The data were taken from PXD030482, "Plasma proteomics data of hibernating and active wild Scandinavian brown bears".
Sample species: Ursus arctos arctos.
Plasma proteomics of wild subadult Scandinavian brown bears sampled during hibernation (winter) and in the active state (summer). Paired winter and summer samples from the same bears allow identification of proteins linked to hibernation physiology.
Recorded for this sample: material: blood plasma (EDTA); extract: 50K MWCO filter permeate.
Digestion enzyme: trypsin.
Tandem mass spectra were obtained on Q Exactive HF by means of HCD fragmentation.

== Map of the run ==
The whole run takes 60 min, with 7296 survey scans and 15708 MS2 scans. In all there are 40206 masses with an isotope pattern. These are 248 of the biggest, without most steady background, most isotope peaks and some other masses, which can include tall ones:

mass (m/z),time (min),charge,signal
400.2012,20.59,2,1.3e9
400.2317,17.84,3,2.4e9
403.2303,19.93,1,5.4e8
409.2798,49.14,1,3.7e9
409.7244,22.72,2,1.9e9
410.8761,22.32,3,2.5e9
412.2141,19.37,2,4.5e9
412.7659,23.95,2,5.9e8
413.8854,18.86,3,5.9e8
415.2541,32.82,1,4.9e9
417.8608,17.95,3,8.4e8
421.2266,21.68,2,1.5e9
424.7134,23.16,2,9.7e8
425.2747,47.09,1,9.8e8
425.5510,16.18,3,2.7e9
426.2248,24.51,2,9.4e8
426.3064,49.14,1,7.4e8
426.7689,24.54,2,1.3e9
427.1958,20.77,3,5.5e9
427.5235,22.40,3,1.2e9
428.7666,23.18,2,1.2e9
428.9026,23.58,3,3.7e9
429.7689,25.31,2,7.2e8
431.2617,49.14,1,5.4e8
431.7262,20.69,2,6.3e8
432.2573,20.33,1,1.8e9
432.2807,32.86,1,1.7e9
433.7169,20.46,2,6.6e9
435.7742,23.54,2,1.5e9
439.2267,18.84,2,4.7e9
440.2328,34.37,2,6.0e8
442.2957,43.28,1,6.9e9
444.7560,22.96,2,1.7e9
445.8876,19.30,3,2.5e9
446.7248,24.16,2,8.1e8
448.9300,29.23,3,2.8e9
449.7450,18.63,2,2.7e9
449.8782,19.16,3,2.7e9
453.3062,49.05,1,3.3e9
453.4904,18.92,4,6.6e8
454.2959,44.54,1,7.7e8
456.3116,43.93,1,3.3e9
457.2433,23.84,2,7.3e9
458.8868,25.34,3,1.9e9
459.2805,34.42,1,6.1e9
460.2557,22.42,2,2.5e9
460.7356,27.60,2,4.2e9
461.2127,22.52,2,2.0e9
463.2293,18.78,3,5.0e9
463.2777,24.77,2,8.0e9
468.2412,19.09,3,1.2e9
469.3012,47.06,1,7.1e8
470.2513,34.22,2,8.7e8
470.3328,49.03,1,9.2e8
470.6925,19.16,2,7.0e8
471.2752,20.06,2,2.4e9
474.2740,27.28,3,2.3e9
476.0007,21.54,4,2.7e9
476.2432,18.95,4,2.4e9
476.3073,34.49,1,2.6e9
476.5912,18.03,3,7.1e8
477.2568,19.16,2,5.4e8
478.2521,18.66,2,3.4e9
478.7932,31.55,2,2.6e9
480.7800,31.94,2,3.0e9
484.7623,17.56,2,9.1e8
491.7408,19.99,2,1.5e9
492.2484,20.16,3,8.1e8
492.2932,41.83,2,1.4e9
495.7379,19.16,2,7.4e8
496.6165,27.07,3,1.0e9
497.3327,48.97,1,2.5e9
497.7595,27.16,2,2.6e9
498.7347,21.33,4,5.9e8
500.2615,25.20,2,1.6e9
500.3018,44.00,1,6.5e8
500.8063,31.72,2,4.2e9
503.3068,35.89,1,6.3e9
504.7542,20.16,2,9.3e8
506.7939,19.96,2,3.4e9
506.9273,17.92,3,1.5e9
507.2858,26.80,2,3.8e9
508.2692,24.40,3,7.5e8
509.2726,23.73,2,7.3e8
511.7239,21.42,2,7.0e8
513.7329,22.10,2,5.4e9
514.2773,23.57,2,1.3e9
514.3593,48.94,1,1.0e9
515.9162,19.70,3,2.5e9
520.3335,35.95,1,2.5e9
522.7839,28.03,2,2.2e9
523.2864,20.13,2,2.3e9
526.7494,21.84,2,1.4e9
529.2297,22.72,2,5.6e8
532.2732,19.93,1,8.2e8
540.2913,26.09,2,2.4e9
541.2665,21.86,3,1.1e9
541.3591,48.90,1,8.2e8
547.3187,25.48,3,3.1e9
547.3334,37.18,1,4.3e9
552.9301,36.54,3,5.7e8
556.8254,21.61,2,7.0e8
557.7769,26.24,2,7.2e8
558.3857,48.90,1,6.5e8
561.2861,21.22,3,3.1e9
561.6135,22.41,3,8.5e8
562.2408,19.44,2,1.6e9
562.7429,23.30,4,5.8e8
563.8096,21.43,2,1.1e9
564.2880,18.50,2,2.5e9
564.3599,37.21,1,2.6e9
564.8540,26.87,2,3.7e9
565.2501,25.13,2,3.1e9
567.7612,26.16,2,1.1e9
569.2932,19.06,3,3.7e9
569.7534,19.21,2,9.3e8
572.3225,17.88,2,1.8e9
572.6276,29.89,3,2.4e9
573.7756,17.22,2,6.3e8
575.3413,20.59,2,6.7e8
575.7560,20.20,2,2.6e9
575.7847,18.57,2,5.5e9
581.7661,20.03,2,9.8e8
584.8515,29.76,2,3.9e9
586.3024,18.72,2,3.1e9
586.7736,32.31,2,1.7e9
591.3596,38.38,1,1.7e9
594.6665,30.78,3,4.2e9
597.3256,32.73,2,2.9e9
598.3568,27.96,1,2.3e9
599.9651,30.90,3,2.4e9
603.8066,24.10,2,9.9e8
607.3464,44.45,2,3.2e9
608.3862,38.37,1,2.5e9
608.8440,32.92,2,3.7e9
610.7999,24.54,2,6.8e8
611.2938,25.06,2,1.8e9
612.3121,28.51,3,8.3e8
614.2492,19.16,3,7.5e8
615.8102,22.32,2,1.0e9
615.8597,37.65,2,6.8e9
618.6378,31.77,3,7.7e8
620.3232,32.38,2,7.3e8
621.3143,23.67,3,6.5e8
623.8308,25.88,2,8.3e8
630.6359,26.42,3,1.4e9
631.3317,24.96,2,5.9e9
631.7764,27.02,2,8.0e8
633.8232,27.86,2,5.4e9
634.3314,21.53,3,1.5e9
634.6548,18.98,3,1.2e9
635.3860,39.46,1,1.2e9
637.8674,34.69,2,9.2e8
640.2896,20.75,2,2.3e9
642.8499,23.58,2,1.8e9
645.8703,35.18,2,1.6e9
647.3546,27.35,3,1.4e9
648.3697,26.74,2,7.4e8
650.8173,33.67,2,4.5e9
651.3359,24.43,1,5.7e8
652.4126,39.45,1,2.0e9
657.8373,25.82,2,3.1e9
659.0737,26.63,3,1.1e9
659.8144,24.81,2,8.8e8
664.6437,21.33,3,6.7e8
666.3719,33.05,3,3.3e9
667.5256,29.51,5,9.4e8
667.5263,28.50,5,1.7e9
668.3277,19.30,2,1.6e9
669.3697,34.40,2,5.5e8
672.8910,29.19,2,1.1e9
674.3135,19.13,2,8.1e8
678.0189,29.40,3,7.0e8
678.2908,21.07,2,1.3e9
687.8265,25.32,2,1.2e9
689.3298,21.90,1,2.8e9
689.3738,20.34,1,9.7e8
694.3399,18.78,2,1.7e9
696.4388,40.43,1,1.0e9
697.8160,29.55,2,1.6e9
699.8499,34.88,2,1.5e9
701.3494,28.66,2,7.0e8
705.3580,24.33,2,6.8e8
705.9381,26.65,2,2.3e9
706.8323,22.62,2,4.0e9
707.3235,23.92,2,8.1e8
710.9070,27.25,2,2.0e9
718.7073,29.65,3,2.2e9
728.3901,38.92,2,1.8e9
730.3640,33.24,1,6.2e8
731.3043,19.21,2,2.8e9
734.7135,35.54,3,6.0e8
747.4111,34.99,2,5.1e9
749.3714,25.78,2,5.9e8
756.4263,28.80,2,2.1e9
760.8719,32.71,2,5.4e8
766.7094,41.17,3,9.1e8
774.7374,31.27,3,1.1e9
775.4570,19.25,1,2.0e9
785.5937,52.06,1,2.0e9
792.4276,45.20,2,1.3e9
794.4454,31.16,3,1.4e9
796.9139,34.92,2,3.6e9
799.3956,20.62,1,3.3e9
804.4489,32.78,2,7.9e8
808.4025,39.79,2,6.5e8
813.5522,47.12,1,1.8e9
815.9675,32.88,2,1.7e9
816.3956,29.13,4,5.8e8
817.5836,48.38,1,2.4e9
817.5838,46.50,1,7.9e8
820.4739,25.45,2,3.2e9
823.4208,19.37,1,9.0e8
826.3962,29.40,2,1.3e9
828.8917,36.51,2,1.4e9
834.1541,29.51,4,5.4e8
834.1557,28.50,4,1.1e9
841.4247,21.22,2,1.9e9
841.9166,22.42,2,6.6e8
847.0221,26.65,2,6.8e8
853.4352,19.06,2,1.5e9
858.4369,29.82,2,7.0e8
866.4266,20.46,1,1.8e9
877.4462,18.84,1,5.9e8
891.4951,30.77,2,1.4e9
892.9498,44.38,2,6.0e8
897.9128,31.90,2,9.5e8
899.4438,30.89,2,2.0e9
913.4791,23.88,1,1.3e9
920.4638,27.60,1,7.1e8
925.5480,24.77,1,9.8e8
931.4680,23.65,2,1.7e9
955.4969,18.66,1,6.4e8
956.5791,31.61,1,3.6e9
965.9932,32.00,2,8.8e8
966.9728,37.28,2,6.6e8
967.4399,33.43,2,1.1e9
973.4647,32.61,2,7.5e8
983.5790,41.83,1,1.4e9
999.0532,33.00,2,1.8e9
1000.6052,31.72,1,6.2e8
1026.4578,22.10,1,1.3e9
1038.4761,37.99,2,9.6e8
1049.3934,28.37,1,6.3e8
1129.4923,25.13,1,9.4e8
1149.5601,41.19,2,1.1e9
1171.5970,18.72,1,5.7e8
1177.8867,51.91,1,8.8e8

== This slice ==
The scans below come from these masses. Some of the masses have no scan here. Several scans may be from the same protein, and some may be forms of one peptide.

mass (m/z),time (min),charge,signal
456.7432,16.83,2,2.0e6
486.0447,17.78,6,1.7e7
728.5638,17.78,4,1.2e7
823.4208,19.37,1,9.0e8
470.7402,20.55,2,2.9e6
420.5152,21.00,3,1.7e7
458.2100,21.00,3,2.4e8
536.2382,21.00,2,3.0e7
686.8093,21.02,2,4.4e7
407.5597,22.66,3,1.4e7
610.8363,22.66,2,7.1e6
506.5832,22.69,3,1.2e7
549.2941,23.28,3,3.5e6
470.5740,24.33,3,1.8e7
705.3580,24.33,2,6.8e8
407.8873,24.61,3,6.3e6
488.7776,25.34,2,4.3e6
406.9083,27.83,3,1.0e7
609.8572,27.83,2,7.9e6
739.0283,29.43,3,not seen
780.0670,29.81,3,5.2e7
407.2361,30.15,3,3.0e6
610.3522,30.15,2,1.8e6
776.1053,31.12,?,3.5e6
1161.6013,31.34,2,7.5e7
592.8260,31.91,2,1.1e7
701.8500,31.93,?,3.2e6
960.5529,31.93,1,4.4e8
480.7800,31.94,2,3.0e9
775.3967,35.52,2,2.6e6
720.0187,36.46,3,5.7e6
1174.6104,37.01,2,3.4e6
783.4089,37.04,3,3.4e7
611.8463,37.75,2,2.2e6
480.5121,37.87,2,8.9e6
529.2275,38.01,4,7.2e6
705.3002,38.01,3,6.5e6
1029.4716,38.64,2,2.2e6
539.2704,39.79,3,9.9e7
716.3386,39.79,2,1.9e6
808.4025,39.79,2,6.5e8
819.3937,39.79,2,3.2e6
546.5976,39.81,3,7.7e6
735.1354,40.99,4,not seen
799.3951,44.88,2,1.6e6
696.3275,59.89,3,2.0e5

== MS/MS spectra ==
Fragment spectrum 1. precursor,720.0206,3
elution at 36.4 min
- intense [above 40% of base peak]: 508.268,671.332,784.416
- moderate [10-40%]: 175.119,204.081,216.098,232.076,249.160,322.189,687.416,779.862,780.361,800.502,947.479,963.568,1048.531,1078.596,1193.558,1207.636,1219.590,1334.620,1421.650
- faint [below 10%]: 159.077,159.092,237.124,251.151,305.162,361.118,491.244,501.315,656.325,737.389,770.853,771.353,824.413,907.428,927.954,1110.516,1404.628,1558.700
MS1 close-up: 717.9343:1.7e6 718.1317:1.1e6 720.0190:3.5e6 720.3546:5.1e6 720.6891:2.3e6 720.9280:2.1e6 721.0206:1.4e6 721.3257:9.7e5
Assignment: none found

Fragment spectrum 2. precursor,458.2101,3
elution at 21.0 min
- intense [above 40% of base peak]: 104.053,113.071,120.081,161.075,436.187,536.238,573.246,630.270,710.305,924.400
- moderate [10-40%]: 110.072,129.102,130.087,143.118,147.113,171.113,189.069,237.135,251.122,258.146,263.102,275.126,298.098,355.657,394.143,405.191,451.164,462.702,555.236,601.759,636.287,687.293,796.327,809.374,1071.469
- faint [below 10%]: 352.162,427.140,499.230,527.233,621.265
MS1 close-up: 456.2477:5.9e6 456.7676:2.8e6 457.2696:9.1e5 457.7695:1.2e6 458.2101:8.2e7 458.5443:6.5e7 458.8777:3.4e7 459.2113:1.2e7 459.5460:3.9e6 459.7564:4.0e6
Assignment: LGMFDVHHC(cam)EK [very strong]
Source protein: Alpha-1-antitrypsin (LOC103669781, A0A384CND2, Ursus maritimus)
Ion assignments:
573.246,y4
120.081,immonium F
710.305,y5
536.238,y8(2+)
436.187,y3
104.053,immonium M
161.075,int GM-CO
924.400,y7
630.270,y10(2+)
1071.469,y8
809.374,y6
110.072,immonium H
189.069,int GM
405.191,y6(2+)
129.102,y1-H2O
355.657,y5(2+)
171.113,b2
147.113,y1
263.102,int FD
298.098,int HC(cam)
143.118,a2
462.702,y7(2+)
394.143,int MFD
275.126,int HH
130.087,y1-NH3
601.759,y9(2+)
451.164,int GMFD
555.236,y4-H2O
258.146,y2-H2O
237.135,int VH
621.265,y10-H2O(2+)
499.230,int FDVH
427.140,int HC(cam)E
352.162,int DVH
527.233,y8-H2O(2+)

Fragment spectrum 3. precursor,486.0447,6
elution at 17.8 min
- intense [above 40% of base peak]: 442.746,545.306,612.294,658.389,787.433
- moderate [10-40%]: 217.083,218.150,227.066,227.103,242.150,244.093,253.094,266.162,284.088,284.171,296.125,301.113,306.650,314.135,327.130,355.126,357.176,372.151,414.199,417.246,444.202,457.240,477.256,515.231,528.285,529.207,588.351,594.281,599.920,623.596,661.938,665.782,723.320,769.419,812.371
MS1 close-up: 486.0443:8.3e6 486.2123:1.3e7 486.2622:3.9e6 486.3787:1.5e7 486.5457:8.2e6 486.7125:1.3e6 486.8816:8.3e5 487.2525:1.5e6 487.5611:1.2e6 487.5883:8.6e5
Assignment: LQGDAVQDTDASQHDHEDHAEPAC(cam)HK [strong]
Source protein: Alpha-1-antitrypsin (LOC103669781, A0A384CND2, Ursus maritimus)
Ion assignments:
612.294,y5
244.093,int GDA
812.371,y7
661.938,y17(3+)
284.171,y2
242.150,b2
723.320,y6-H2O
372.151,int QGDA
306.650,y5(2+)
599.920,y15(3+)
623.596,y16(3+)
301.113,int QGD
444.202,y3
414.199,b4
266.162,y2-H2O
665.782,y11(2+)

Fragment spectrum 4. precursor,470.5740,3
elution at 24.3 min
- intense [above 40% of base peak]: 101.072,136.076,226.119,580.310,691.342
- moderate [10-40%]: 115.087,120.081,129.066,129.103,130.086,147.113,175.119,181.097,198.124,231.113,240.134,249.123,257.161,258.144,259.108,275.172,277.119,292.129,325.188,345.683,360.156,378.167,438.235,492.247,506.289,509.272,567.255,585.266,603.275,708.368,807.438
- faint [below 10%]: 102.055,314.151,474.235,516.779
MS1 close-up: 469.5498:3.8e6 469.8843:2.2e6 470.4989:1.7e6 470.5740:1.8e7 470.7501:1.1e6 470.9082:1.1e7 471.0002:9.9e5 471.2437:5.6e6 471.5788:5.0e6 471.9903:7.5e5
Assignment: EFTPQVQAAYQK [very strong]
Source protein: Hemoglobin subunit beta (HBB, P68011, Ursus maritimus) (or a close relative)
Ion assignments:
226.119,int PQ
136.076,immonium Y
580.310,y5
101.072,immonium Q
691.342,y6-NH3
120.081,immonium F
129.103,y1-H2O
509.272,y4
438.235,y3
258.144,y2-NH3
292.129,int YQ
360.156,b3-H2O
708.368,y6
275.172,y2
257.161,y2-H2O
325.188,int PQV
807.438,y7
249.123,a2
147.113,y1
603.275,b5
378.167,b3
198.124,int PQ-CO
585.266,b5-H2O
259.108,b2-H2O
130.086,y1-NH3
492.247,y4-NH3
277.119,b2
102.055,a1
474.235,int FTPQ
516.779,y9(2+)

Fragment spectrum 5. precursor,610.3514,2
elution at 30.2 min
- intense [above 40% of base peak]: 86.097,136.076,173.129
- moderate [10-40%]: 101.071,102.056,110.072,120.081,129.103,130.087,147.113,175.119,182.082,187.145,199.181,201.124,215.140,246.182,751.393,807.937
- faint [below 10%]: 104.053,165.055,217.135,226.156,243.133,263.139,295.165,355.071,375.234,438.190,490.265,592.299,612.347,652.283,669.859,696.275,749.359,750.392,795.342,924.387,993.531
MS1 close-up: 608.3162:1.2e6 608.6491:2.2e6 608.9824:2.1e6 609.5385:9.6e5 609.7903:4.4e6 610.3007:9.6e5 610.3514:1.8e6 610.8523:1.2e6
Assignment: LLN(deam)KFLEDVK [weak]
Source protein: Alpha-1-antitrypsin (LOC103669781, A0A384CND2, Ursus maritimus), if the peptide is right
Ion assignments:
86.097,immonium L/I
129.103,y1-H2O
120.081,immonium F
147.113,y1
246.182,y2
130.087,y1-NH3
102.056,immonium E
199.181,a2
750.392,y6
993.531,y8

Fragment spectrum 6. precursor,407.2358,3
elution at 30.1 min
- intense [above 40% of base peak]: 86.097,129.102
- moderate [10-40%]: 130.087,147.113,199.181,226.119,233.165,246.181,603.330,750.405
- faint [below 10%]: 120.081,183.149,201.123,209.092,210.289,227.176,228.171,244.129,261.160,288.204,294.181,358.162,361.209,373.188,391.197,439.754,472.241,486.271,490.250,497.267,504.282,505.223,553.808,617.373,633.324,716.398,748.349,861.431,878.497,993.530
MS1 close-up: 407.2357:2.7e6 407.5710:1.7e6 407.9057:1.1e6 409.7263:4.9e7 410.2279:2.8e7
Assignment: LLN(deam)KFLEDVK [very strong]
Source protein: Alpha-1-antitrypsin (LOC103669781, A0A384CND2, Ursus maritimus)
Ion assignments:
86.097,immonium L/I
129.102,y1-H2O
246.181,y2
147.113,y1
199.181,a2
750.405,y6
603.330,y5
130.087,y1-NH3
233.165,int FL-CO
120.081,immonium F
244.129,int N(deam)K
261.160,int FL
490.250,y4
504.282,int LN(deam)KF
361.209,y3
391.197,int N(deam)KF
358.162,int LED
228.171,y2-H2O
227.176,b2
878.497,y7
497.267,y8(2+)
439.754,y7(2+)
553.808,y9(2+)
617.373,b5
993.530,y8
472.241,y4-H2O

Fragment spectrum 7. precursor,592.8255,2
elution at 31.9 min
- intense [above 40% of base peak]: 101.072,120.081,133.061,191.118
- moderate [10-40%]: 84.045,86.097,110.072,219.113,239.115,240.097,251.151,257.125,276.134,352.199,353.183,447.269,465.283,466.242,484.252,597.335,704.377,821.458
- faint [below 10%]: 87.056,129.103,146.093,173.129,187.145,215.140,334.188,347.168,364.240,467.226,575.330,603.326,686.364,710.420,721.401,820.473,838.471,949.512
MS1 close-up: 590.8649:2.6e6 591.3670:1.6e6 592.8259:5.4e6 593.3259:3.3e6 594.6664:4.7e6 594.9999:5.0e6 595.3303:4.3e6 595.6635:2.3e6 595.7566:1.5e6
Assignment: AFQQLLHTLN [very strong]
Source protein: Alpha-1-antitrypsin (LOC103669781, A0A384CND2, Ursus maritimus)
Ion assignments:
120.081,immonium F
191.118,a2
101.072,immonium Q
133.061,y1
86.097,immonium L/I
484.252,y4
219.113,b2
84.045,immonium Q-NH3
110.072,immonium H
239.115,int HT
352.199,int LHT
466.242,y4-H2O
251.151,int LH
465.283,int LLHT
257.125,int QQ
276.134,int FQ
597.335,y5
821.458,y7-NH3
347.168,b3
949.512,y8-NH3
215.140,int TL
710.420,y6
187.145,int TL-CO
467.226,y4-NH3
87.056,immonium N
820.473,y7-H2O
334.188,int LHT-H2O

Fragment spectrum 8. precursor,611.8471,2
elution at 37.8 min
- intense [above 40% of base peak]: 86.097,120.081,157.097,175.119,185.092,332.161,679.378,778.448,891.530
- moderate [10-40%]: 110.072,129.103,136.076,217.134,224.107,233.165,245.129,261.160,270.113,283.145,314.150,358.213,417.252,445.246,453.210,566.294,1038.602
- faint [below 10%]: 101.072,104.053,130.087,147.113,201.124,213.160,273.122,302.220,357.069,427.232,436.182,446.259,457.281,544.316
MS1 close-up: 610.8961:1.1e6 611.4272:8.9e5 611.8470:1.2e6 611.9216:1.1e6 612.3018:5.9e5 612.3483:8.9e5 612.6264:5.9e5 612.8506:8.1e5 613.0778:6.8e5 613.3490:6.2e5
Assignment: SPFLVIIYDR [very strong]
Source protein: Alpha-1-antitrypsin (LOC103669781, A0A384CND2, Ursus maritimus)
Ion assignments:
120.081,immonium F
778.448,y6
679.378,y5
891.530,y7
332.161,b3
175.119,y1
185.092,b2
86.097,immonium L/I
157.097,a2
1038.602,y8
136.076,immonium Y
566.294,y4
245.129,int PF
445.246,b4
233.165,int FL-CO
314.150,b3-H2O
358.213,int PFL
217.134,int PF-CO
261.160,int FL
417.252,a4
453.210,y3
436.182,y3-NH3
213.160,int LV
457.281,int PFLV
544.316,b5
273.122,y2-NH3
427.232,b4-H2O

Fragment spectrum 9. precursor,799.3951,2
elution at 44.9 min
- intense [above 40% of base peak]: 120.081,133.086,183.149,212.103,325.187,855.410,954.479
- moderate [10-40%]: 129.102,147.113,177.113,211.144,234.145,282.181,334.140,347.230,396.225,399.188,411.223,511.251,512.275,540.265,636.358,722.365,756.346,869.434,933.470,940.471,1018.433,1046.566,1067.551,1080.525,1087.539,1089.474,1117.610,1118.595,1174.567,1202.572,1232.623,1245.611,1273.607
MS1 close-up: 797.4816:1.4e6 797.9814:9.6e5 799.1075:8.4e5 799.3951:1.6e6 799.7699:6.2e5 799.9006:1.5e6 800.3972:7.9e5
Assignment: IAPNLADFAFS(-h2o)MYR [very weak]
Source protein: Alpha-1-antitrypsin (LOC103669781, A0A384CND2, Ursus maritimus), if the peptide is right
Ion assignments:
120.081,immonium F
1202.572,y10
756.346,y6
282.181,b3
1089.474,y9
396.225,b4
1018.433,y8

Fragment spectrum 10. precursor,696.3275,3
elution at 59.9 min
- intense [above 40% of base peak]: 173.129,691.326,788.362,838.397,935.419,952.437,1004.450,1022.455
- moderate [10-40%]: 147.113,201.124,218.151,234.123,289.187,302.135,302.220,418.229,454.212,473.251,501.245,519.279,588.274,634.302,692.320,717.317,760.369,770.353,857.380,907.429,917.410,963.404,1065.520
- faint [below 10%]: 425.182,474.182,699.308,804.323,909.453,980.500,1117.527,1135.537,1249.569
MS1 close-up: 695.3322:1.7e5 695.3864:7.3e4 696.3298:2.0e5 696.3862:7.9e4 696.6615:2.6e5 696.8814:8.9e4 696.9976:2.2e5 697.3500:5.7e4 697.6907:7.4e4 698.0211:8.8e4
Assignment: SLYHSEAFSINFGDTEAAK [very strong]
Source protein: Alpha-1-antitrypsin (LOC103669781, A0A384CND2, Ursus maritimus)
Ion assignments:
691.326,y7
1004.450,b9-H2O
935.419,b8
952.437,y9
788.362,b7
838.397,y8
1022.455,b9
173.129,a2
289.187,y3
519.279,y5
201.124,b2
717.317,b6
634.302,y6
501.245,b4
770.353,b7-H2O
147.113,y1
218.151,y2
1065.520,y10
917.410,b8-H2O
302.135,int TEA
588.274,b5
418.229,y4
907.429,a8
473.251,a4
1117.527,b10-H2O
1249.569,b11
699.308,b6-H2O
1135.537,b10

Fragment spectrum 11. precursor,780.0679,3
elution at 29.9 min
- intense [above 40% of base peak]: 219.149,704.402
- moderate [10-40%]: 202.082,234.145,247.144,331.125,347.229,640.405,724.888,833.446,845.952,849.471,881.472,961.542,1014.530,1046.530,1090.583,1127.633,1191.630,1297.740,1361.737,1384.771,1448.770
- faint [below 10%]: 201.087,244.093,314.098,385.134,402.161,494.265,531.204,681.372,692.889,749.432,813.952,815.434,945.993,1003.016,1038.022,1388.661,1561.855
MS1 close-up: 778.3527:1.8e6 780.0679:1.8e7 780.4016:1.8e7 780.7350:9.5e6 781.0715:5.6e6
Assignment: VFSNEAELSGITEKEPLM(ox)LSK [very strong]
Source protein: Alpha-1-antitrypsin (LOC103669781, A0A384CND2, Ursus maritimus)
Ion assignments:
219.149,a2
704.402,y6
247.144,b2
1191.630,y10
1046.530,y19(2+)
881.472,y16(2+)
1448.770,y13
640.405,y6-CH4SO
1014.530,y19-CH4SO(2+)
1361.737,y12
1127.633,y10-CH4SO
845.952,y15(2+)
331.125,int SNE
961.542,y8
724.888,y13(2+)
234.145,y2
202.082,int SN
833.446,y7
1384.771,y13-CH4SO
849.471,y16-CH4SO(2+)
347.229,y3
1297.740,y12-CH4SO
1090.583,y9
945.993,y17(2+)
244.093,int NE
1038.022,y19-NH3(2+)
1561.855,y14
494.265,y4
813.952,y15-CH4SO(2+)
815.434,y7-H2O
402.161,int SNEA
1003.016,y18(2+)
681.372,y12(2+)
201.087,int EA
692.889,y13-CH4SO(2+)

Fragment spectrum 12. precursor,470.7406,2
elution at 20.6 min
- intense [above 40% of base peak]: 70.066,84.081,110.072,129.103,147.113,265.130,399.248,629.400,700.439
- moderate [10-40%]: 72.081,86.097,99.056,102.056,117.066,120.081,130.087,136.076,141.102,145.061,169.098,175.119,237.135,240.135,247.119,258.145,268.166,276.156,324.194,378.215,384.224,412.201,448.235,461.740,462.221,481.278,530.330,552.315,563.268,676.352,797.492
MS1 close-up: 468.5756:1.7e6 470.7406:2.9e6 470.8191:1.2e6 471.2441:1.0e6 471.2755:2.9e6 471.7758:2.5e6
Assignment: (fo)-VHLTGEEK [strong]
Source protein: Hemoglobin subunit beta (HBB, P68011, Ursus maritimus) (or a close relative)
Ion assignments:
110.072,immonium H
265.130,b2
129.103,y1-H2O
147.113,y1
84.081,immonium K-NH3
86.097,immonium L/I
72.081,immonium V
130.087,y1-NH3
563.268,y5
258.145,y2-H2O
237.135,a2
676.352,y6
276.156,y2
247.119,b2-H2O
461.740,prec-H2O(2+)
378.215,b3
102.056,immonium E
462.221,y4
240.135,b4(2+)

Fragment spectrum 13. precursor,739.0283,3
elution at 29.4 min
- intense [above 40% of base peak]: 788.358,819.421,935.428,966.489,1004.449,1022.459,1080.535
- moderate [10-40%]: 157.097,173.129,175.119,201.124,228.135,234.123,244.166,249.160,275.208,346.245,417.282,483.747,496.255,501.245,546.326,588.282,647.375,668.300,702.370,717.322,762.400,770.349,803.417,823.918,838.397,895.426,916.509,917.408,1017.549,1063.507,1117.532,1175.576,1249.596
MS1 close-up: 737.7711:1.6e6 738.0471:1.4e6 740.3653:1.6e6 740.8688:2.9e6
Compared with scan 10, this peptide measures about 128.10 Da heavier. Shared peaks include that scan's b2, b4, b5, b6, b7, b8, b9 and b11. Shifted by that mass: that scan's y1 to 275.208 (y2 here), y2 to 346.245 (y3 here), y3 to 417.282 (y4 here), y4 to 546.326 (y5 here), y5 to 647.375 (y6 here).
Assignment: SLYHSEAFSINFGDTEAAKK [very strong]
Source protein: Alpha-1-antitrypsin (LOC103669781, A0A384CND2, Ursus maritimus)
Ion assignments:
819.421,y8
1004.449,b9-H2O
788.358,b7
1080.535,y10
1022.459,b9
966.489,y9
935.428,b8
173.129,a2
1063.507,y10-NH3
647.375,y6
717.322,b6
1117.532,b10-H2O
201.124,b2
417.282,y4
1249.596,b11
762.400,y7
501.245,b4
588.282,b5
275.208,y2
917.408,b8-H2O
483.747,y9(2+)
770.349,b7-H2O
346.245,y3
546.326,y5
228.135,int IN

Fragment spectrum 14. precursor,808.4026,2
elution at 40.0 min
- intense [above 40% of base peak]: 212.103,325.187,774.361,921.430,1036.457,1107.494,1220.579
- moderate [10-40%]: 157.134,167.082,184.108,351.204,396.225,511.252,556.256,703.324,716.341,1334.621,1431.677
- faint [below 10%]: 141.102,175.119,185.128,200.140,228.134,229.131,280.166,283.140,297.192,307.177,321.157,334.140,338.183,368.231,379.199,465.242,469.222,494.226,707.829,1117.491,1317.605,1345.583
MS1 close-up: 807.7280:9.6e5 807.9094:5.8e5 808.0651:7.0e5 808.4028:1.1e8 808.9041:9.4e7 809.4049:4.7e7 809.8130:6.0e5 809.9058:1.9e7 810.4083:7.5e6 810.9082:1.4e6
Assignment: IAPNLADFAFSMYR [very strong]
Source protein: Alpha-1-antitrypsin (LOC103669781, A0A384CND2, Ursus maritimus)
Ion assignments:
1107.494,y9
212.103,int PN
1036.457,y8
921.430,y7
1220.579,y10
325.187,int PNL
774.361,y6
1334.621,y11
703.324,y5
1431.677,y12
556.256,y4
396.225,b4
511.252,int PNLAD
716.341,y12(2+)
184.108,int PN-CO
157.134,a2
175.119,y1
368.231,a4
200.140,int NL-CO
379.199,b4-NH3
283.140,int APN
228.134,int NL
185.128,b2
707.829,y12-NH3(2+)
338.183,y2
1317.605,y11-NH3
469.222,y3
334.140,int ADF
321.157,y2-NH3

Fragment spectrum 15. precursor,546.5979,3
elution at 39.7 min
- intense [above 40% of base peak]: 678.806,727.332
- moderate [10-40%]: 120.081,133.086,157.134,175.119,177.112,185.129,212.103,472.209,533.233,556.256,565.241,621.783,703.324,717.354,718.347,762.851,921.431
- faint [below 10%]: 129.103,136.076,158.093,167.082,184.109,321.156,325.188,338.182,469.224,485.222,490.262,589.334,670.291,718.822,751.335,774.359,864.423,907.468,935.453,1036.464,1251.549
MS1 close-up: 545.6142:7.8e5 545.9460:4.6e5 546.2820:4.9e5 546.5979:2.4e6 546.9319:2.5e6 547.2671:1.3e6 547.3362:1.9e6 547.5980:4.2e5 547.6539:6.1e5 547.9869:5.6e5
Against scan 14, the neutral mass is about 21.98 Da heavier. The peaks in common include that scan's b2, y1, y2, y3, y4, y5, y6 and y7. Moved by the same mass, divided by the ion's charge: that scan's y12(2+) to 727.332.
Assignment: IAPNLADFAFSMYR with a sodium ion in place of a proton (+21.982 Da) (unlocalised) [strong]
Source protein: Alpha-1-antitrypsin (LOC103669781, A0A384CND2, Ursus maritimus)
Ion assignments:
727.332,y12(2+)
678.806,y11(2+)
120.081,immonium F
157.134,a2
556.256,y4
175.119,y1
621.783,y10(2+)
762.851,y13(2+)
717.354,b7
703.324,y5
212.103,int PN
185.129,b2
921.431,y7
533.233,int PNLAD(na)
565.241,y9(2+)
469.224,y3
670.291,y11-NH3(2+)
338.182,y2
864.423,b8
774.359,y6
907.468,a9
136.076,immonium Y
325.188,int PNL
321.156,y2-NH3
935.453,b9
718.822,y12-NH3(2+)
184.109,int PN-CO
485.222,y12(3+)
158.093,y1-NH3

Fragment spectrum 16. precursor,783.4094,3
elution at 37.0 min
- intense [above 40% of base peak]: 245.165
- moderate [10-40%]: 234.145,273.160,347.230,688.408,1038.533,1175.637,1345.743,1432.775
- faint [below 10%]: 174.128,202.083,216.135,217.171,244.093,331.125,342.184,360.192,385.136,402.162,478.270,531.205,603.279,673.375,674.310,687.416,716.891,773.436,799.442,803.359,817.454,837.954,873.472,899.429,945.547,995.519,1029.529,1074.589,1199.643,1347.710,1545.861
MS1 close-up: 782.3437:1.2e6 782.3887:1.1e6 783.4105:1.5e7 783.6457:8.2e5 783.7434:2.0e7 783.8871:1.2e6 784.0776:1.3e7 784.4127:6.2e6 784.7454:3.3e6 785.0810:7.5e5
Assignment: (+26)-VFSNEAELSGITEKEPLMLSK [strong]
Source protein: Alpha-1-antitrypsin (LOC103669781, A0A384CND2, Ursus maritimus)
Ion assignments:
245.165,a2
688.408,y6
273.160,b2
1175.637,y10
234.145,y2
1432.775,y13
1038.533,y19(2+)
1345.743,y12
347.230,y3
945.547,y8
873.472,y16(2+)
603.279,b5
817.454,y7
478.270,y4
331.125,int SNE
360.192,b3
1074.589,y9
1545.861,y14
716.891,y13(2+)
803.359,b7
773.436,y14(2+)
402.162,int SNEA
342.184,b3-H2O
202.083,int SN
799.442,y7-H2O
674.310,b6
244.093,int NE
1029.529,y19-H2O(2+)
837.954,y15(2+)
673.375,y12(2+)
216.135,y2-H2O

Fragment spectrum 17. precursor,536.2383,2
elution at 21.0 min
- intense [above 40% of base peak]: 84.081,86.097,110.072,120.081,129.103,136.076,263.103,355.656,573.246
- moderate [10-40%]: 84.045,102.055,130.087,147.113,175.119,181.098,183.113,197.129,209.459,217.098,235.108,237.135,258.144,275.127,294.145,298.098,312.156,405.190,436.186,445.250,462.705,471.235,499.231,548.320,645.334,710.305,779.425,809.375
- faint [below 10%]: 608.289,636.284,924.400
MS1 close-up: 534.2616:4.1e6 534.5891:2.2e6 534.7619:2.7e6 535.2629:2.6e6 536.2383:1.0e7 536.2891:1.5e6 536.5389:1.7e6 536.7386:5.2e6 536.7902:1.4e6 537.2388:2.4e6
Relative to scan 2, the neutral mass is about 301.15 Da lighter. The two peak together, so the shorter may have broken off the longer in the ion source. Recurring here: that scan's y3, y4, y5, y5(2+), y6, y6(2+), y7 and y7(2+).
Assignment: FDVHHC(cam)EK [very strong]
Source protein: Alpha-1-antitrypsin (LOC103669781, A0A384CND2, Ursus maritimus)
Ion assignments:
120.081,immonium F
573.246,y4
110.072,immonium H
129.103,y1-H2O
355.656,y5(2+)
263.103,b2
84.081,immonium K-NH3
710.305,y5
436.186,y3
405.190,y6(2+)
102.055,immonium E
298.098,int HC(cam)
147.113,y1
235.108,a2
130.087,y1-NH3
275.127,int HH
84.045,immonium E-H2O
237.135,int VH
462.705,y7(2+)
499.231,b4
471.235,a4
809.375,y6
258.144,y2-H2O
636.284,b5
924.400,y7

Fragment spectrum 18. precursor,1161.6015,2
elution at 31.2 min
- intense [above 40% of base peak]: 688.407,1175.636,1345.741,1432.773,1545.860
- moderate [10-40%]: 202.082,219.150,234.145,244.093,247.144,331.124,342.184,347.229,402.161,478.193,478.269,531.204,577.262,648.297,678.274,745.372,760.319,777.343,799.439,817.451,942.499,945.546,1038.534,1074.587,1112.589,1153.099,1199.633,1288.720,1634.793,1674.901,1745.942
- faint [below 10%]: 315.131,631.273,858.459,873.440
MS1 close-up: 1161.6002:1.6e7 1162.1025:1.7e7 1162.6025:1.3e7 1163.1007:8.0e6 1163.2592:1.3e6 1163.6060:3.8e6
Relative to scan 11, this peptide measures about 15.99 Da lighter. Shared peaks include scan 11's b2, y2 and y3. Moved by the same mass: that scan's y4 to 478.269, y6 to 688.407, y7 to 817.451, y8 to 945.546, y9 to 1074.587.
Assignment: VFSNEAELSGITEKEPLMLSK [very strong]
Source protein: Alpha-1-antitrypsin (LOC103669781, A0A384CND2, Ursus maritimus)
Ion assignments:
688.407,y6
1432.773,y13
1345.741,y12
1175.636,y10
1545.860,y14
234.145,y2
347.229,y3
1674.901,y15
817.451,y7
945.546,y8
478.269,y4
1745.942,y16
219.150,a2
1634.793,b15
577.262,b5
331.124,int SNE
247.144,b2
777.343,b7
1074.587,y9
799.439,y7-H2O
478.193,int FSNE
760.319,b7-NH3
342.184,int PLM
1288.720,y11
402.161,int SNEA
648.297,b6
1038.534,y19(2+)
202.082,int SN
244.093,int NE
315.131,int NEA
631.273,b6-NH3

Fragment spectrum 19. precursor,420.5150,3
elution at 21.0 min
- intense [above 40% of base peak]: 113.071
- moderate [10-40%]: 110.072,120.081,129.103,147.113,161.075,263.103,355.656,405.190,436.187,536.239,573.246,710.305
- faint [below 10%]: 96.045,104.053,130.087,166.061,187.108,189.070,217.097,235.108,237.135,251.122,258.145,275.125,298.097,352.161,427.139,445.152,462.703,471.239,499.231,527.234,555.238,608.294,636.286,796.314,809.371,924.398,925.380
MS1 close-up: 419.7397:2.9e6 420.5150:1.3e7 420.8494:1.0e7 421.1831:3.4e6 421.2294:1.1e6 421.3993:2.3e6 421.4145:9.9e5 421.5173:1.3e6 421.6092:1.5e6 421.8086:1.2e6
Against scan 2, the neutral mass is about 113.09 Da lighter. The two peak together, so the shorter may have broken off the longer in the ion source. Recurring here: that scan's y4, y5, y5(2+), y6, y6(2+), y7, y7(2+) and y8(2+).
Assignment: GMFDVHHC(cam)EK [very strong]
Source protein: Alpha-1-antitrypsin (LOC103669781, A0A384CND2, Ursus maritimus)
Ion assignments:
120.081,immonium F
161.075,a2
573.246,y4
110.072,immonium H
129.103,y1-H2O
355.656,y5(2+)
536.239,y8(2+)
405.190,y6(2+)
436.187,y3
710.305,y5
263.103,int FD
147.113,y1
462.703,y7(2+)
130.087,y1-NH3
298.097,int HC(cam)
235.108,int FD-CO
189.070,b2
104.053,immonium M
275.125,int HH
237.135,int VH
499.231,int FDVH
809.371,y6
924.398,y7
258.145,y2-H2O
352.161,int DVH
527.234,y8-H2O(2+)
555.238,y4-H2O
427.139,int HC(cam)E

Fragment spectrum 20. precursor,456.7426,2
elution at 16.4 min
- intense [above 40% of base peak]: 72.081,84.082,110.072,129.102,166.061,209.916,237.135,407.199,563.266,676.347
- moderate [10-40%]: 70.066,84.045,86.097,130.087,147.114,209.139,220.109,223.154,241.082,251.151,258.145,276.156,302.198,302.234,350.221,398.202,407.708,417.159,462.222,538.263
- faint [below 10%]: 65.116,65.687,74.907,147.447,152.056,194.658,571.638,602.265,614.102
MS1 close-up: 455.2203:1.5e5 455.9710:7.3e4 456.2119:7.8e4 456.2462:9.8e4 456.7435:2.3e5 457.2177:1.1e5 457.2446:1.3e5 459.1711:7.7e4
Relative to scan 12, this peptide measures about 28.00 Da lighter. The peaks in common include that scan's y1, y2, y4, y5 and y6. Shifted by that mass: scan 12's b2 to 237.135, b3 to 350.221.
Assignment: VHLTGEEK [very strong]
Source protein: Hemoglobin subunit beta (HBB, P68011, Ursus maritimus) (or a close relative)
Ion assignments:
237.135,b2
676.347,y6
129.102,y1-H2O
110.072,immonium H
72.081,immonium V
563.266,y5
84.082,immonium K-NH3
258.145,y2-H2O
147.114,y1
86.097,immonium L/I
251.151,int HL
209.139,a2
276.156,y2
350.221,b3
84.045,immonium E-H2O
398.202,y7-H2O(2+)
130.087,y1-NH3
462.222,y4

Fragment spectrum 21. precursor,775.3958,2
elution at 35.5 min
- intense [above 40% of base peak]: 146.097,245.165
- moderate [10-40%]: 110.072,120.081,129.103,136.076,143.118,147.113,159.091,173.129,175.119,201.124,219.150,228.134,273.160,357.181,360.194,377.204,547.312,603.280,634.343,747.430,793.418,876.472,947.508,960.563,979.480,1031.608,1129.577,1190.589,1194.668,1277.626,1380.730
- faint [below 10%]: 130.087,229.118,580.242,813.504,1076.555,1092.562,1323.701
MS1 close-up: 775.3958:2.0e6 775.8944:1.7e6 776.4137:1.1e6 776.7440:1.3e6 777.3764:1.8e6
Relative to scan 16, the neutral mass is about 798.43 Da lighter. Shared peaks include scan 16's b2, b3 and b5. Shifted by that mass: that scan's y8 to 147.113 (y1 here), y10 to 377.204 (y3 here), y12 to 547.312 (y5 here), y13 to 634.343 (y6 here), y14 to 747.430 (y7 here).
Assignment: (+26)-VFSNEAELSGITEK [moderate]
Source protein: Alpha-1-antitrypsin (LOC103669781, A0A384CND2, Ursus maritimus), if the peptide is right
Ion assignments:
245.165,a2
120.081,immonium F
1277.626,y12
273.160,b2
129.103,y1-H2O
947.508,y9
634.343,y6
377.204,y3
747.430,y7
201.124,int LS
876.472,y8
173.129,int LS-CO
547.312,y5
147.113,y1
603.280,b5
1190.589,y11
360.194,b3
130.087,y1-NH3
1076.555,y10

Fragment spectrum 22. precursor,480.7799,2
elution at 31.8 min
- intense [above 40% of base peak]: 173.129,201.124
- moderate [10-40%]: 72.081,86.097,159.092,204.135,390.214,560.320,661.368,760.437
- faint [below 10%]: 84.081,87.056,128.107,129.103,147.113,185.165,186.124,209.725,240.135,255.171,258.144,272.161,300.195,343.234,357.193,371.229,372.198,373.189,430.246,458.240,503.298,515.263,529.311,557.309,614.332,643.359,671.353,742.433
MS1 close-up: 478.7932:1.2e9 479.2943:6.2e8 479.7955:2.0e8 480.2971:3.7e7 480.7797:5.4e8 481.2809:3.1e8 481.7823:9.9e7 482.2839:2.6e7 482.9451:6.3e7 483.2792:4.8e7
Assignment: SLVTGLWGK [very strong]
Source protein: Hemoglobin subunit beta (HBB, P68011, Ursus maritimus) (or a close relative)
Ion assignments:
173.129,a2
201.124,b2
661.368,y6
390.214,y3
72.081,immonium V
86.097,immonium L/I
760.437,y7
159.092,immonium W
560.320,y5
204.135,y2
458.240,int TGLW
272.161,int TGL
129.103,y1-H2O
503.298,y4
371.229,int LVTG
147.113,y1
240.135,int VTG-H2O
300.195,b3
373.189,y3-NH3
84.081,immonium K-NH3
258.144,int VTG
742.433,y7-H2O
186.124,y2-H2O
357.193,int GLW
643.359,y6-H2O

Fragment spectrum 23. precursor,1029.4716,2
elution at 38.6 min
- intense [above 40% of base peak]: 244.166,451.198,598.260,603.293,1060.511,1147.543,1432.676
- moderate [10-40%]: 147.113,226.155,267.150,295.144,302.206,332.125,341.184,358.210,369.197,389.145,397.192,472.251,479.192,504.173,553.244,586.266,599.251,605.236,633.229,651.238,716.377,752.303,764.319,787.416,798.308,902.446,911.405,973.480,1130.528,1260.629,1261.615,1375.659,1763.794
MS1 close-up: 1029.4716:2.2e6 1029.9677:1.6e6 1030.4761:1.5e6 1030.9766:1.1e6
Assignment: FFD(-h2o)SFGDLSSADAIMNNPK [weak] / FFDS(-h2o)FGDLSSADAIMNNPK [weak]
Source protein: Hemoglobin subunit beta (HBB, P68011, Ursus maritimus) (or a close relative)
Ion assignments for the first candidate:
1147.543,y11
603.293,y5
451.198,a4
1060.511,y10
1432.676,y14
244.166,y2
267.150,a2
1260.629,y12
787.416,y7
973.480,y9
472.251,y4
902.446,y8
1375.659,y13
358.210,y3
716.377,y6
798.308,b7
332.125,int FD(-h2o)S
389.145,int D(-h2o)SFG
341.184,y3-NH3
479.192,b4
586.266,y5-NH3
147.113,y1
1763.794,y17
295.144,b2
226.155,y2-H2O

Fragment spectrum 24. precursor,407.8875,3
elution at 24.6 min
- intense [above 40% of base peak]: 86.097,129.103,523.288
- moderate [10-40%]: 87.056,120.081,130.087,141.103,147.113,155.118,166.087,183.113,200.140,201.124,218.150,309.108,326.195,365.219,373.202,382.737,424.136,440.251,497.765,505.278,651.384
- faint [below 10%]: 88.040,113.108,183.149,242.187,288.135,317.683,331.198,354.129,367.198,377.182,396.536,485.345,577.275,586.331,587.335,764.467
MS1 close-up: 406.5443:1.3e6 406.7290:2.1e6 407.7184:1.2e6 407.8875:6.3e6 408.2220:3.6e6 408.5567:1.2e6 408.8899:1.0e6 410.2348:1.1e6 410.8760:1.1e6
Assignment: NLDN(deam)LKGTFAK [very strong]
Source protein: Hemoglobin subunit beta (HBB, P68011, Ursus maritimus) (or a close relative)
Ion assignments:
129.103,y1-H2O
86.097,immonium L/I
523.288,y5
120.081,immonium F
200.140,a2
382.737,y7(2+)
147.113,y1
651.384,y6
130.087,y1-NH3
440.251,y8(2+)
183.113,y3(2+)
87.056,a1
497.765,y9(2+)
218.150,y2
201.124,y2-NH3
365.219,y3
505.278,y5-H2O
326.195,y6(2+)
88.040,immonium D
764.467,y7
317.683,y6-NH3(2+)
242.187,int LK
377.182,int GTFA

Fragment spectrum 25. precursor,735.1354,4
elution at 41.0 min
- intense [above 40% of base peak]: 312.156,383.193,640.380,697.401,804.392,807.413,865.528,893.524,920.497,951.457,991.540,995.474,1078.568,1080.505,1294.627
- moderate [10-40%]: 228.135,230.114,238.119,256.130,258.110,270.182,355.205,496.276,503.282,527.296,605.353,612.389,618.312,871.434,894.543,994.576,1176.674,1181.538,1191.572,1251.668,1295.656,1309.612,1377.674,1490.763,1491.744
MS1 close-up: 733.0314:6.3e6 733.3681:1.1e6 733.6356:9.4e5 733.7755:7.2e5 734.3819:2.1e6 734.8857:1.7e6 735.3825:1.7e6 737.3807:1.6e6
Assignment: unidentified

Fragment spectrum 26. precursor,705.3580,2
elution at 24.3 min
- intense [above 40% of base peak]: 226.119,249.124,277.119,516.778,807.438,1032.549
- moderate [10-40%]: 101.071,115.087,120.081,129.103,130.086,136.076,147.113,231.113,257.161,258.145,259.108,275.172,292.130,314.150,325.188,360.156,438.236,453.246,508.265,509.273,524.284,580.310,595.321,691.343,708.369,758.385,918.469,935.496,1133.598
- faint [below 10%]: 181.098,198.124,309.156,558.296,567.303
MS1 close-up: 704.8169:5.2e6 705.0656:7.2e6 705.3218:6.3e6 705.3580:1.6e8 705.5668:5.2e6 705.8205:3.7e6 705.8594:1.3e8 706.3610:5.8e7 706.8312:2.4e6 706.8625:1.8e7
The same neutral mass as scan 4, at another charge and at about the same time. Shared peaks include scan 4's y1, y2, y3, y4, y5, y6, y7 and y9(2+).
Assignment: EFTPQVQAAYQK [very strong]
Source protein: Hemoglobin subunit beta (HBB, P68011, Ursus maritimus) (or a close relative)
Ion assignments:
1032.549,y9
249.124,a2
226.119,int PQ
807.438,y7
516.778,y9(2+)
277.119,b2
708.369,y6
580.310,y5
360.156,b3-H2O
259.108,b2-H2O
325.188,int PQV
509.273,y4
438.236,y3
691.343,y6-NH3
935.496,y8
129.103,y1-H2O
136.076,immonium Y
595.321,int PQVQAA
508.265,y9-NH3(2+)
147.113,y1
258.145,y2-NH3
453.246,int PQVQ
918.469,y8-NH3
120.081,immonium F
1133.598,y10
275.172,y2
292.130,int YQ
130.086,y1-NH3
257.161,y2-H2O
101.071,immonium Q
524.284,int PQVQA
567.303,y10(2+)
198.124,int PQ-CO
558.296,y10-H2O(2+)

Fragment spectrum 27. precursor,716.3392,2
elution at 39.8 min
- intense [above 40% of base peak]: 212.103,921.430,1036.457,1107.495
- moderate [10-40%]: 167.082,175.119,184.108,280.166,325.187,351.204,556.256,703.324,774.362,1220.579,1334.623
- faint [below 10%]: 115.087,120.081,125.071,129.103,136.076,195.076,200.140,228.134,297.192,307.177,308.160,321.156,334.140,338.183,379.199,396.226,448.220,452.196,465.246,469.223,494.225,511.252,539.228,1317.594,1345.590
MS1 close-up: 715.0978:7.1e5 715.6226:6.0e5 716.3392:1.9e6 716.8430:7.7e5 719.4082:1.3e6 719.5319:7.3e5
Compared with scan 14, the neutral mass is about 184.13 Da lighter. The two peak together, so the shorter may have broken off the longer in the ion source. Shared peaks include that scan's y4, y5, y6, y7, y8, y9, y10 and y11. Shifted by that mass: that scan's b4 to 212.103 (b2 here).
Assignment: PNLADFAFSMYR [very strong]
Source protein: Alpha-1-antitrypsin (LOC103669781, A0A384CND2, Ursus maritimus)
Ion assignments:
212.103,b2
1107.495,y9
921.430,y7
1036.457,y8
1220.579,y10
325.187,b3
774.362,y6
703.324,y5
1334.623,y11
184.108,a2
556.256,y4
175.119,y1
200.140,int NL-CO
511.252,b5
494.225,b5-NH3
321.156,y2-NH3
228.134,int NL
396.226,b4
379.199,b4-NH3
120.081,immonium F
334.140,int ADF
338.183,y2
297.192,a3
469.223,y3
1317.594,y11-NH3
308.160,b3-NH3
195.076,b2-NH3
136.076,immonium Y
452.196,y3-NH3
539.228,y4-NH3
307.177,b3-H2O

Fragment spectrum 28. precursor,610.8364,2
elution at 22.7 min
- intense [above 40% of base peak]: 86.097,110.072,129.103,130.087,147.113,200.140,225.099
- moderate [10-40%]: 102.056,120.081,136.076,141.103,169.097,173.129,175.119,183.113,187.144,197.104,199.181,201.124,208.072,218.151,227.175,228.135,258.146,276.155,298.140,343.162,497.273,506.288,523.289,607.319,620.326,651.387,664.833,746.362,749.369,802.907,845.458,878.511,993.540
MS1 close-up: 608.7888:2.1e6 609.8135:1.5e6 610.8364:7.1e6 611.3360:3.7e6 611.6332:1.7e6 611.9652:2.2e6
Against scan 24, this peptide measures about 0.98 Da lighter. The peaks in common include scan 24's y1, y2, y5 and y6. Shifted by that mass, divided by the ion's charge: that scan's y9(2+) to 497.273.
Assignment: NLDNLKGTFAK [very strong]
Source protein: Hemoglobin subunit beta (HBB, P68011, Ursus maritimus) (or a close relative)
Ion assignments:
86.097,immonium L/I
200.140,a2
129.103,y1-H2O
147.113,y1
130.087,y1-NH3
993.540,y9
523.289,y5
120.081,immonium F
228.135,b2
651.387,y6
201.124,y2-NH3
218.151,y2
878.511,y8
497.273,y9(2+)
343.162,b3

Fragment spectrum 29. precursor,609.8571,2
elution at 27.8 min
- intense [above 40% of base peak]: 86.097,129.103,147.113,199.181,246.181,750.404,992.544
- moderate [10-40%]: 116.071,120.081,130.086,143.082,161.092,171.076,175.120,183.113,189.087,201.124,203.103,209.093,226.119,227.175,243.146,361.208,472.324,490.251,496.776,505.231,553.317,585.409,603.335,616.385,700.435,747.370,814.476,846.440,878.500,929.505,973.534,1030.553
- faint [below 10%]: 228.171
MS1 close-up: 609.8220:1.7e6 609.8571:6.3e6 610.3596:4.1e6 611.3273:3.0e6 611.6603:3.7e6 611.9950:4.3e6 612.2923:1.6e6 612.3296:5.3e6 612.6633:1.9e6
Against scan 6, this peptide measures about 0.99 Da lighter. The peaks in common include scan 6's b2, y1, y2, y3, y4, y5, y6 and y7. Moved by the same mass, divided by the ion's charge: that scan's b5 to 616.385, y8 to 992.544, y8(2+) to 496.776, y9(2+) to 553.317.
Assignment: LLNKFLEDVK [very strong]
Source protein: Alpha-1-antitrypsin (LOC103669781, A0A384CND2, Ursus maritimus)
Ion assignments:
86.097,immonium L/I
246.181,y2
129.103,y1-H2O
199.181,a2
147.113,y1
750.404,y6
992.544,y8
130.086,y1-NH3
227.175,b2
243.146,int NK
603.335,y5
878.500,y7
120.081,immonium F
496.776,y8(2+)
616.385,b5
490.251,y4
973.534,b8
553.317,y9(2+)
361.208,y3
505.231,int FLED
228.171,y2-H2O

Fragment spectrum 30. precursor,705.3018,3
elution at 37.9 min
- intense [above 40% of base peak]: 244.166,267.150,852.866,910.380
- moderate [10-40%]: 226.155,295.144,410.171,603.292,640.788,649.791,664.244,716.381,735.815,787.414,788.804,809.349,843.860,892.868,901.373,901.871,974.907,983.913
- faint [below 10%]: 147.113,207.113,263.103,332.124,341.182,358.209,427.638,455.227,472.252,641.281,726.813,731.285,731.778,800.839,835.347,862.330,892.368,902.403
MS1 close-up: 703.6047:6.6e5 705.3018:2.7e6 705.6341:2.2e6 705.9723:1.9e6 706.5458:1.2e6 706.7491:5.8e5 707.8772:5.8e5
Assignment: FFDSFGDLSSADAIMNNPK + a calcium ion in place of two protons (+37.947 Da) (site open) [strong]
Source protein: Hemoglobin subunit beta (HBB, P68011, Ursus maritimus) (or a close relative)
Ion assignments:
267.150,a2
910.380,y17(2+)
852.866,y16(2+)
244.166,y2
901.871,y17-NH3(2+)
787.414,y7
603.292,y5
901.373,y17-H2O(2+)
649.791,y12(2+)
983.913,y18(2+)
735.815,y14(2+)
843.860,y16-H2O(2+)
809.349,y15(2+)
295.144,b2
226.155,y2-H2O
974.907,y18-H2O(2+)
410.171,b3
716.381,y6
640.788,y12-H2O(2+)
641.281,y12-NH3(2+)
147.113,y1
472.252,y4
341.182,y3-NH3
263.103,int FD
726.813,y14-H2O(2+)
358.209,y3
455.227,y4-NH3
800.839,y15-NH3(2+)

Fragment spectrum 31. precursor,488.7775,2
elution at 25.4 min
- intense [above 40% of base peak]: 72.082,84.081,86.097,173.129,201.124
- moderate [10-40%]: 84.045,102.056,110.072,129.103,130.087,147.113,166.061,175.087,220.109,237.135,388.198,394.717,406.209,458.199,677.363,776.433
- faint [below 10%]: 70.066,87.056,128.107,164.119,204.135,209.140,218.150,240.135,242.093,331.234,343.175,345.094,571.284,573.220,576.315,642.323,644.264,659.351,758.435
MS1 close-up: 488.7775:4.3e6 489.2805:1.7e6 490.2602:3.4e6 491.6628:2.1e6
Against scan 22, the neutral mass is about 16.00 Da heavier. The peaks in common include that scan's b2, y1 and y2. Moved by the same mass: scan 22's y3 to 406.209, y5 to 576.315, y6 to 677.363, y7 to 776.433.
Assignment: SLVTGLW(ox)GK [strong]
Source protein: Hemoglobin subunit beta (HBB, P68011, Ursus maritimus) (or a close relative)
Ion assignments:
173.129,a2
86.097,immonium L/I
84.081,immonium K-NH3
201.124,b2
72.082,immonium V
129.103,y1-H2O
130.087,y1-NH3
388.198,y3-H2O
147.113,y1
677.363,y6
406.209,y3
776.433,y7
576.315,y5
204.135,y2
659.351,y6-H2O

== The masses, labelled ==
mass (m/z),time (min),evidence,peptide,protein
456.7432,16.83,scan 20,VHLTGEEK,HBB (or a close relative)
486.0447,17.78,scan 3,LQGDAVQDTDASQHDHEDHAEPAC(cam)HK,Alpha-1-antitrypsin (A0A384CND2)
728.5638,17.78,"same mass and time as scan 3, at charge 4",LQGDAVQDTDASQHDHEDHAEPAC(cam)HK,Alpha-1-antitrypsin (A0A384CND2)
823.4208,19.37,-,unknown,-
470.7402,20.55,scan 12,(fo)-VHLTGEEK,HBB (or a close relative)
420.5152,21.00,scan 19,GMFDVHHC(cam)EK,Alpha-1-antitrypsin (A0A384CND2)
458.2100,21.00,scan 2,LGMFDVHHC(cam)EK,Alpha-1-antitrypsin (A0A384CND2)
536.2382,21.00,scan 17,FDVHHC(cam)EK,Alpha-1-antitrypsin (A0A384CND2)
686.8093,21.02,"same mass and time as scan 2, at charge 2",LGMFDVHHC(cam)EK,Alpha-1-antitrypsin (A0A384CND2)
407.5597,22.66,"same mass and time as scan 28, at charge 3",NLDNLKGTFAK,HBB (or a close relative)
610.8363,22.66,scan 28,NLDNLKGTFAK,HBB (or a close relative)
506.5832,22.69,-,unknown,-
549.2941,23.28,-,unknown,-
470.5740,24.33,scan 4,EFTPQVQAAYQK,HBB (or a close relative)
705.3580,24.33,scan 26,EFTPQVQAAYQK,HBB (or a close relative)
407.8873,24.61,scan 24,NLDN(deam)LKGTFAK,HBB (or a close relative)
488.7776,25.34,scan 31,SLVTGLW(ox)GK,HBB (or a close relative)
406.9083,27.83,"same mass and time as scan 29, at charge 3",LLNKFLEDVK,Alpha-1-antitrypsin (A0A384CND2)
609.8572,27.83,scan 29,LLNKFLEDVK,Alpha-1-antitrypsin (A0A384CND2)
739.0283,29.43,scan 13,SLYHSEAFSINFGDTEAAKK,Alpha-1-antitrypsin (A0A384CND2)
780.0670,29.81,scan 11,VFSNEAELSGITEKEPLM(ox)LSK,Alpha-1-antitrypsin (A0A384CND2)
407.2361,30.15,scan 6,LLN(deam)KFLEDVK,Alpha-1-antitrypsin (A0A384CND2)
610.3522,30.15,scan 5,LLN(deam)KFLEDVK (uncertain),"Alpha-1-antitrypsin (A0A384CND2), if the peptide is right"
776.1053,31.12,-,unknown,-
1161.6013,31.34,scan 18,VFSNEAELSGITEKEPLMLSK,Alpha-1-antitrypsin (A0A384CND2)
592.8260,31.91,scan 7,AFQQLLHTLN,Alpha-1-antitrypsin (A0A384CND2)
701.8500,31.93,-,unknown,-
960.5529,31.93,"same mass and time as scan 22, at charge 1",SLVTGLWGK,HBB (or a close relative)
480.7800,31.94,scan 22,SLVTGLWGK,HBB (or a close relative)
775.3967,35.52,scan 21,(+26)-VFSNEAELSGITEK (uncertain),"Alpha-1-antitrypsin (A0A384CND2), if the peptide is right"
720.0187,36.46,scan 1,unknown,-
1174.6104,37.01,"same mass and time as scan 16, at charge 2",(+26)-VFSNEAELSGITEKEPLMLSK,Alpha-1-antitrypsin (A0A384CND2)
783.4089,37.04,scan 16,(+26)-VFSNEAELSGITEKEPLMLSK,Alpha-1-antitrypsin (A0A384CND2)
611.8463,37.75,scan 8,SPFLVIIYDR,Alpha-1-antitrypsin (A0A384CND2)
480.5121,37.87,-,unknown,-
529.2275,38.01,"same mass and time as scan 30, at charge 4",FFDSFGDLSSADAIMNNPK + a calcium ion in place of two protons (+37.947 Da) (site open),HBB (or a close relative)
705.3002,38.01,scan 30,"FFDSFGDLSSADAIMNNPK, carrying a calcium ion in place of two protons (+37.947 Da) at an undetermined site",HBB (or a close relative)
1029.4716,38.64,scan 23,FFD(-h2o)SFGDLSSADAIMNNPK (site uncertain),HBB (or a close relative)
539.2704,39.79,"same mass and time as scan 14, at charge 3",IAPNLADFAFSMYR,Alpha-1-antitrypsin (A0A384CND2)
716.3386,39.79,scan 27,PNLADFAFSMYR,Alpha-1-antitrypsin (A0A384CND2)
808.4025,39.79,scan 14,IAPNLADFAFSMYR,Alpha-1-antitrypsin (A0A384CND2)
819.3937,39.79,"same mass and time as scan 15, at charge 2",IAPNLADFAFSMYR with a sodium ion in place of a proton (+21.982 Da); the site is not settled,Alpha-1-antitrypsin (A0A384CND2)
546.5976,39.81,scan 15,IAPNLADFAFSMYR with a sodium ion in place of a proton (+21.982 Da) (unlocalised),Alpha-1-antitrypsin (A0A384CND2)
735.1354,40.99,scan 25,unknown,-
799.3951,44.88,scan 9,IAPNLADFAFS(-h2o)MYR (only a guess),"Alpha-1-antitrypsin (A0A384CND2), if the peptide is right"
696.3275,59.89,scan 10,SLYHSEAFSINFGDTEAAK,Alpha-1-antitrypsin (A0A384CND2)

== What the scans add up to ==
- Scans 2, 3, 6, 7, 8, 10, 11, 13, 14, 15, 16, 17, 18, 19, 27 and 29: 12 peptides of Alpha-1-antitrypsin (LOC103669781, A0A384CND2, Ursus maritimus). These scans cover residues 27-66, 122-131, 153-182, 251-261, 338-358 and 395-404 of its 421 residues. Scans 5, 9 and 21 may belong here too.
- Scans 4, 12, 20, 22, 23, 24, 26, 28, 30 and 31: 5 peptides of Hemoglobin subunit beta (HBB, P68011, Ursus maritimus). These scans cover residues 1-17, 41-59, 77-87 and 121-132 of its 146 residues.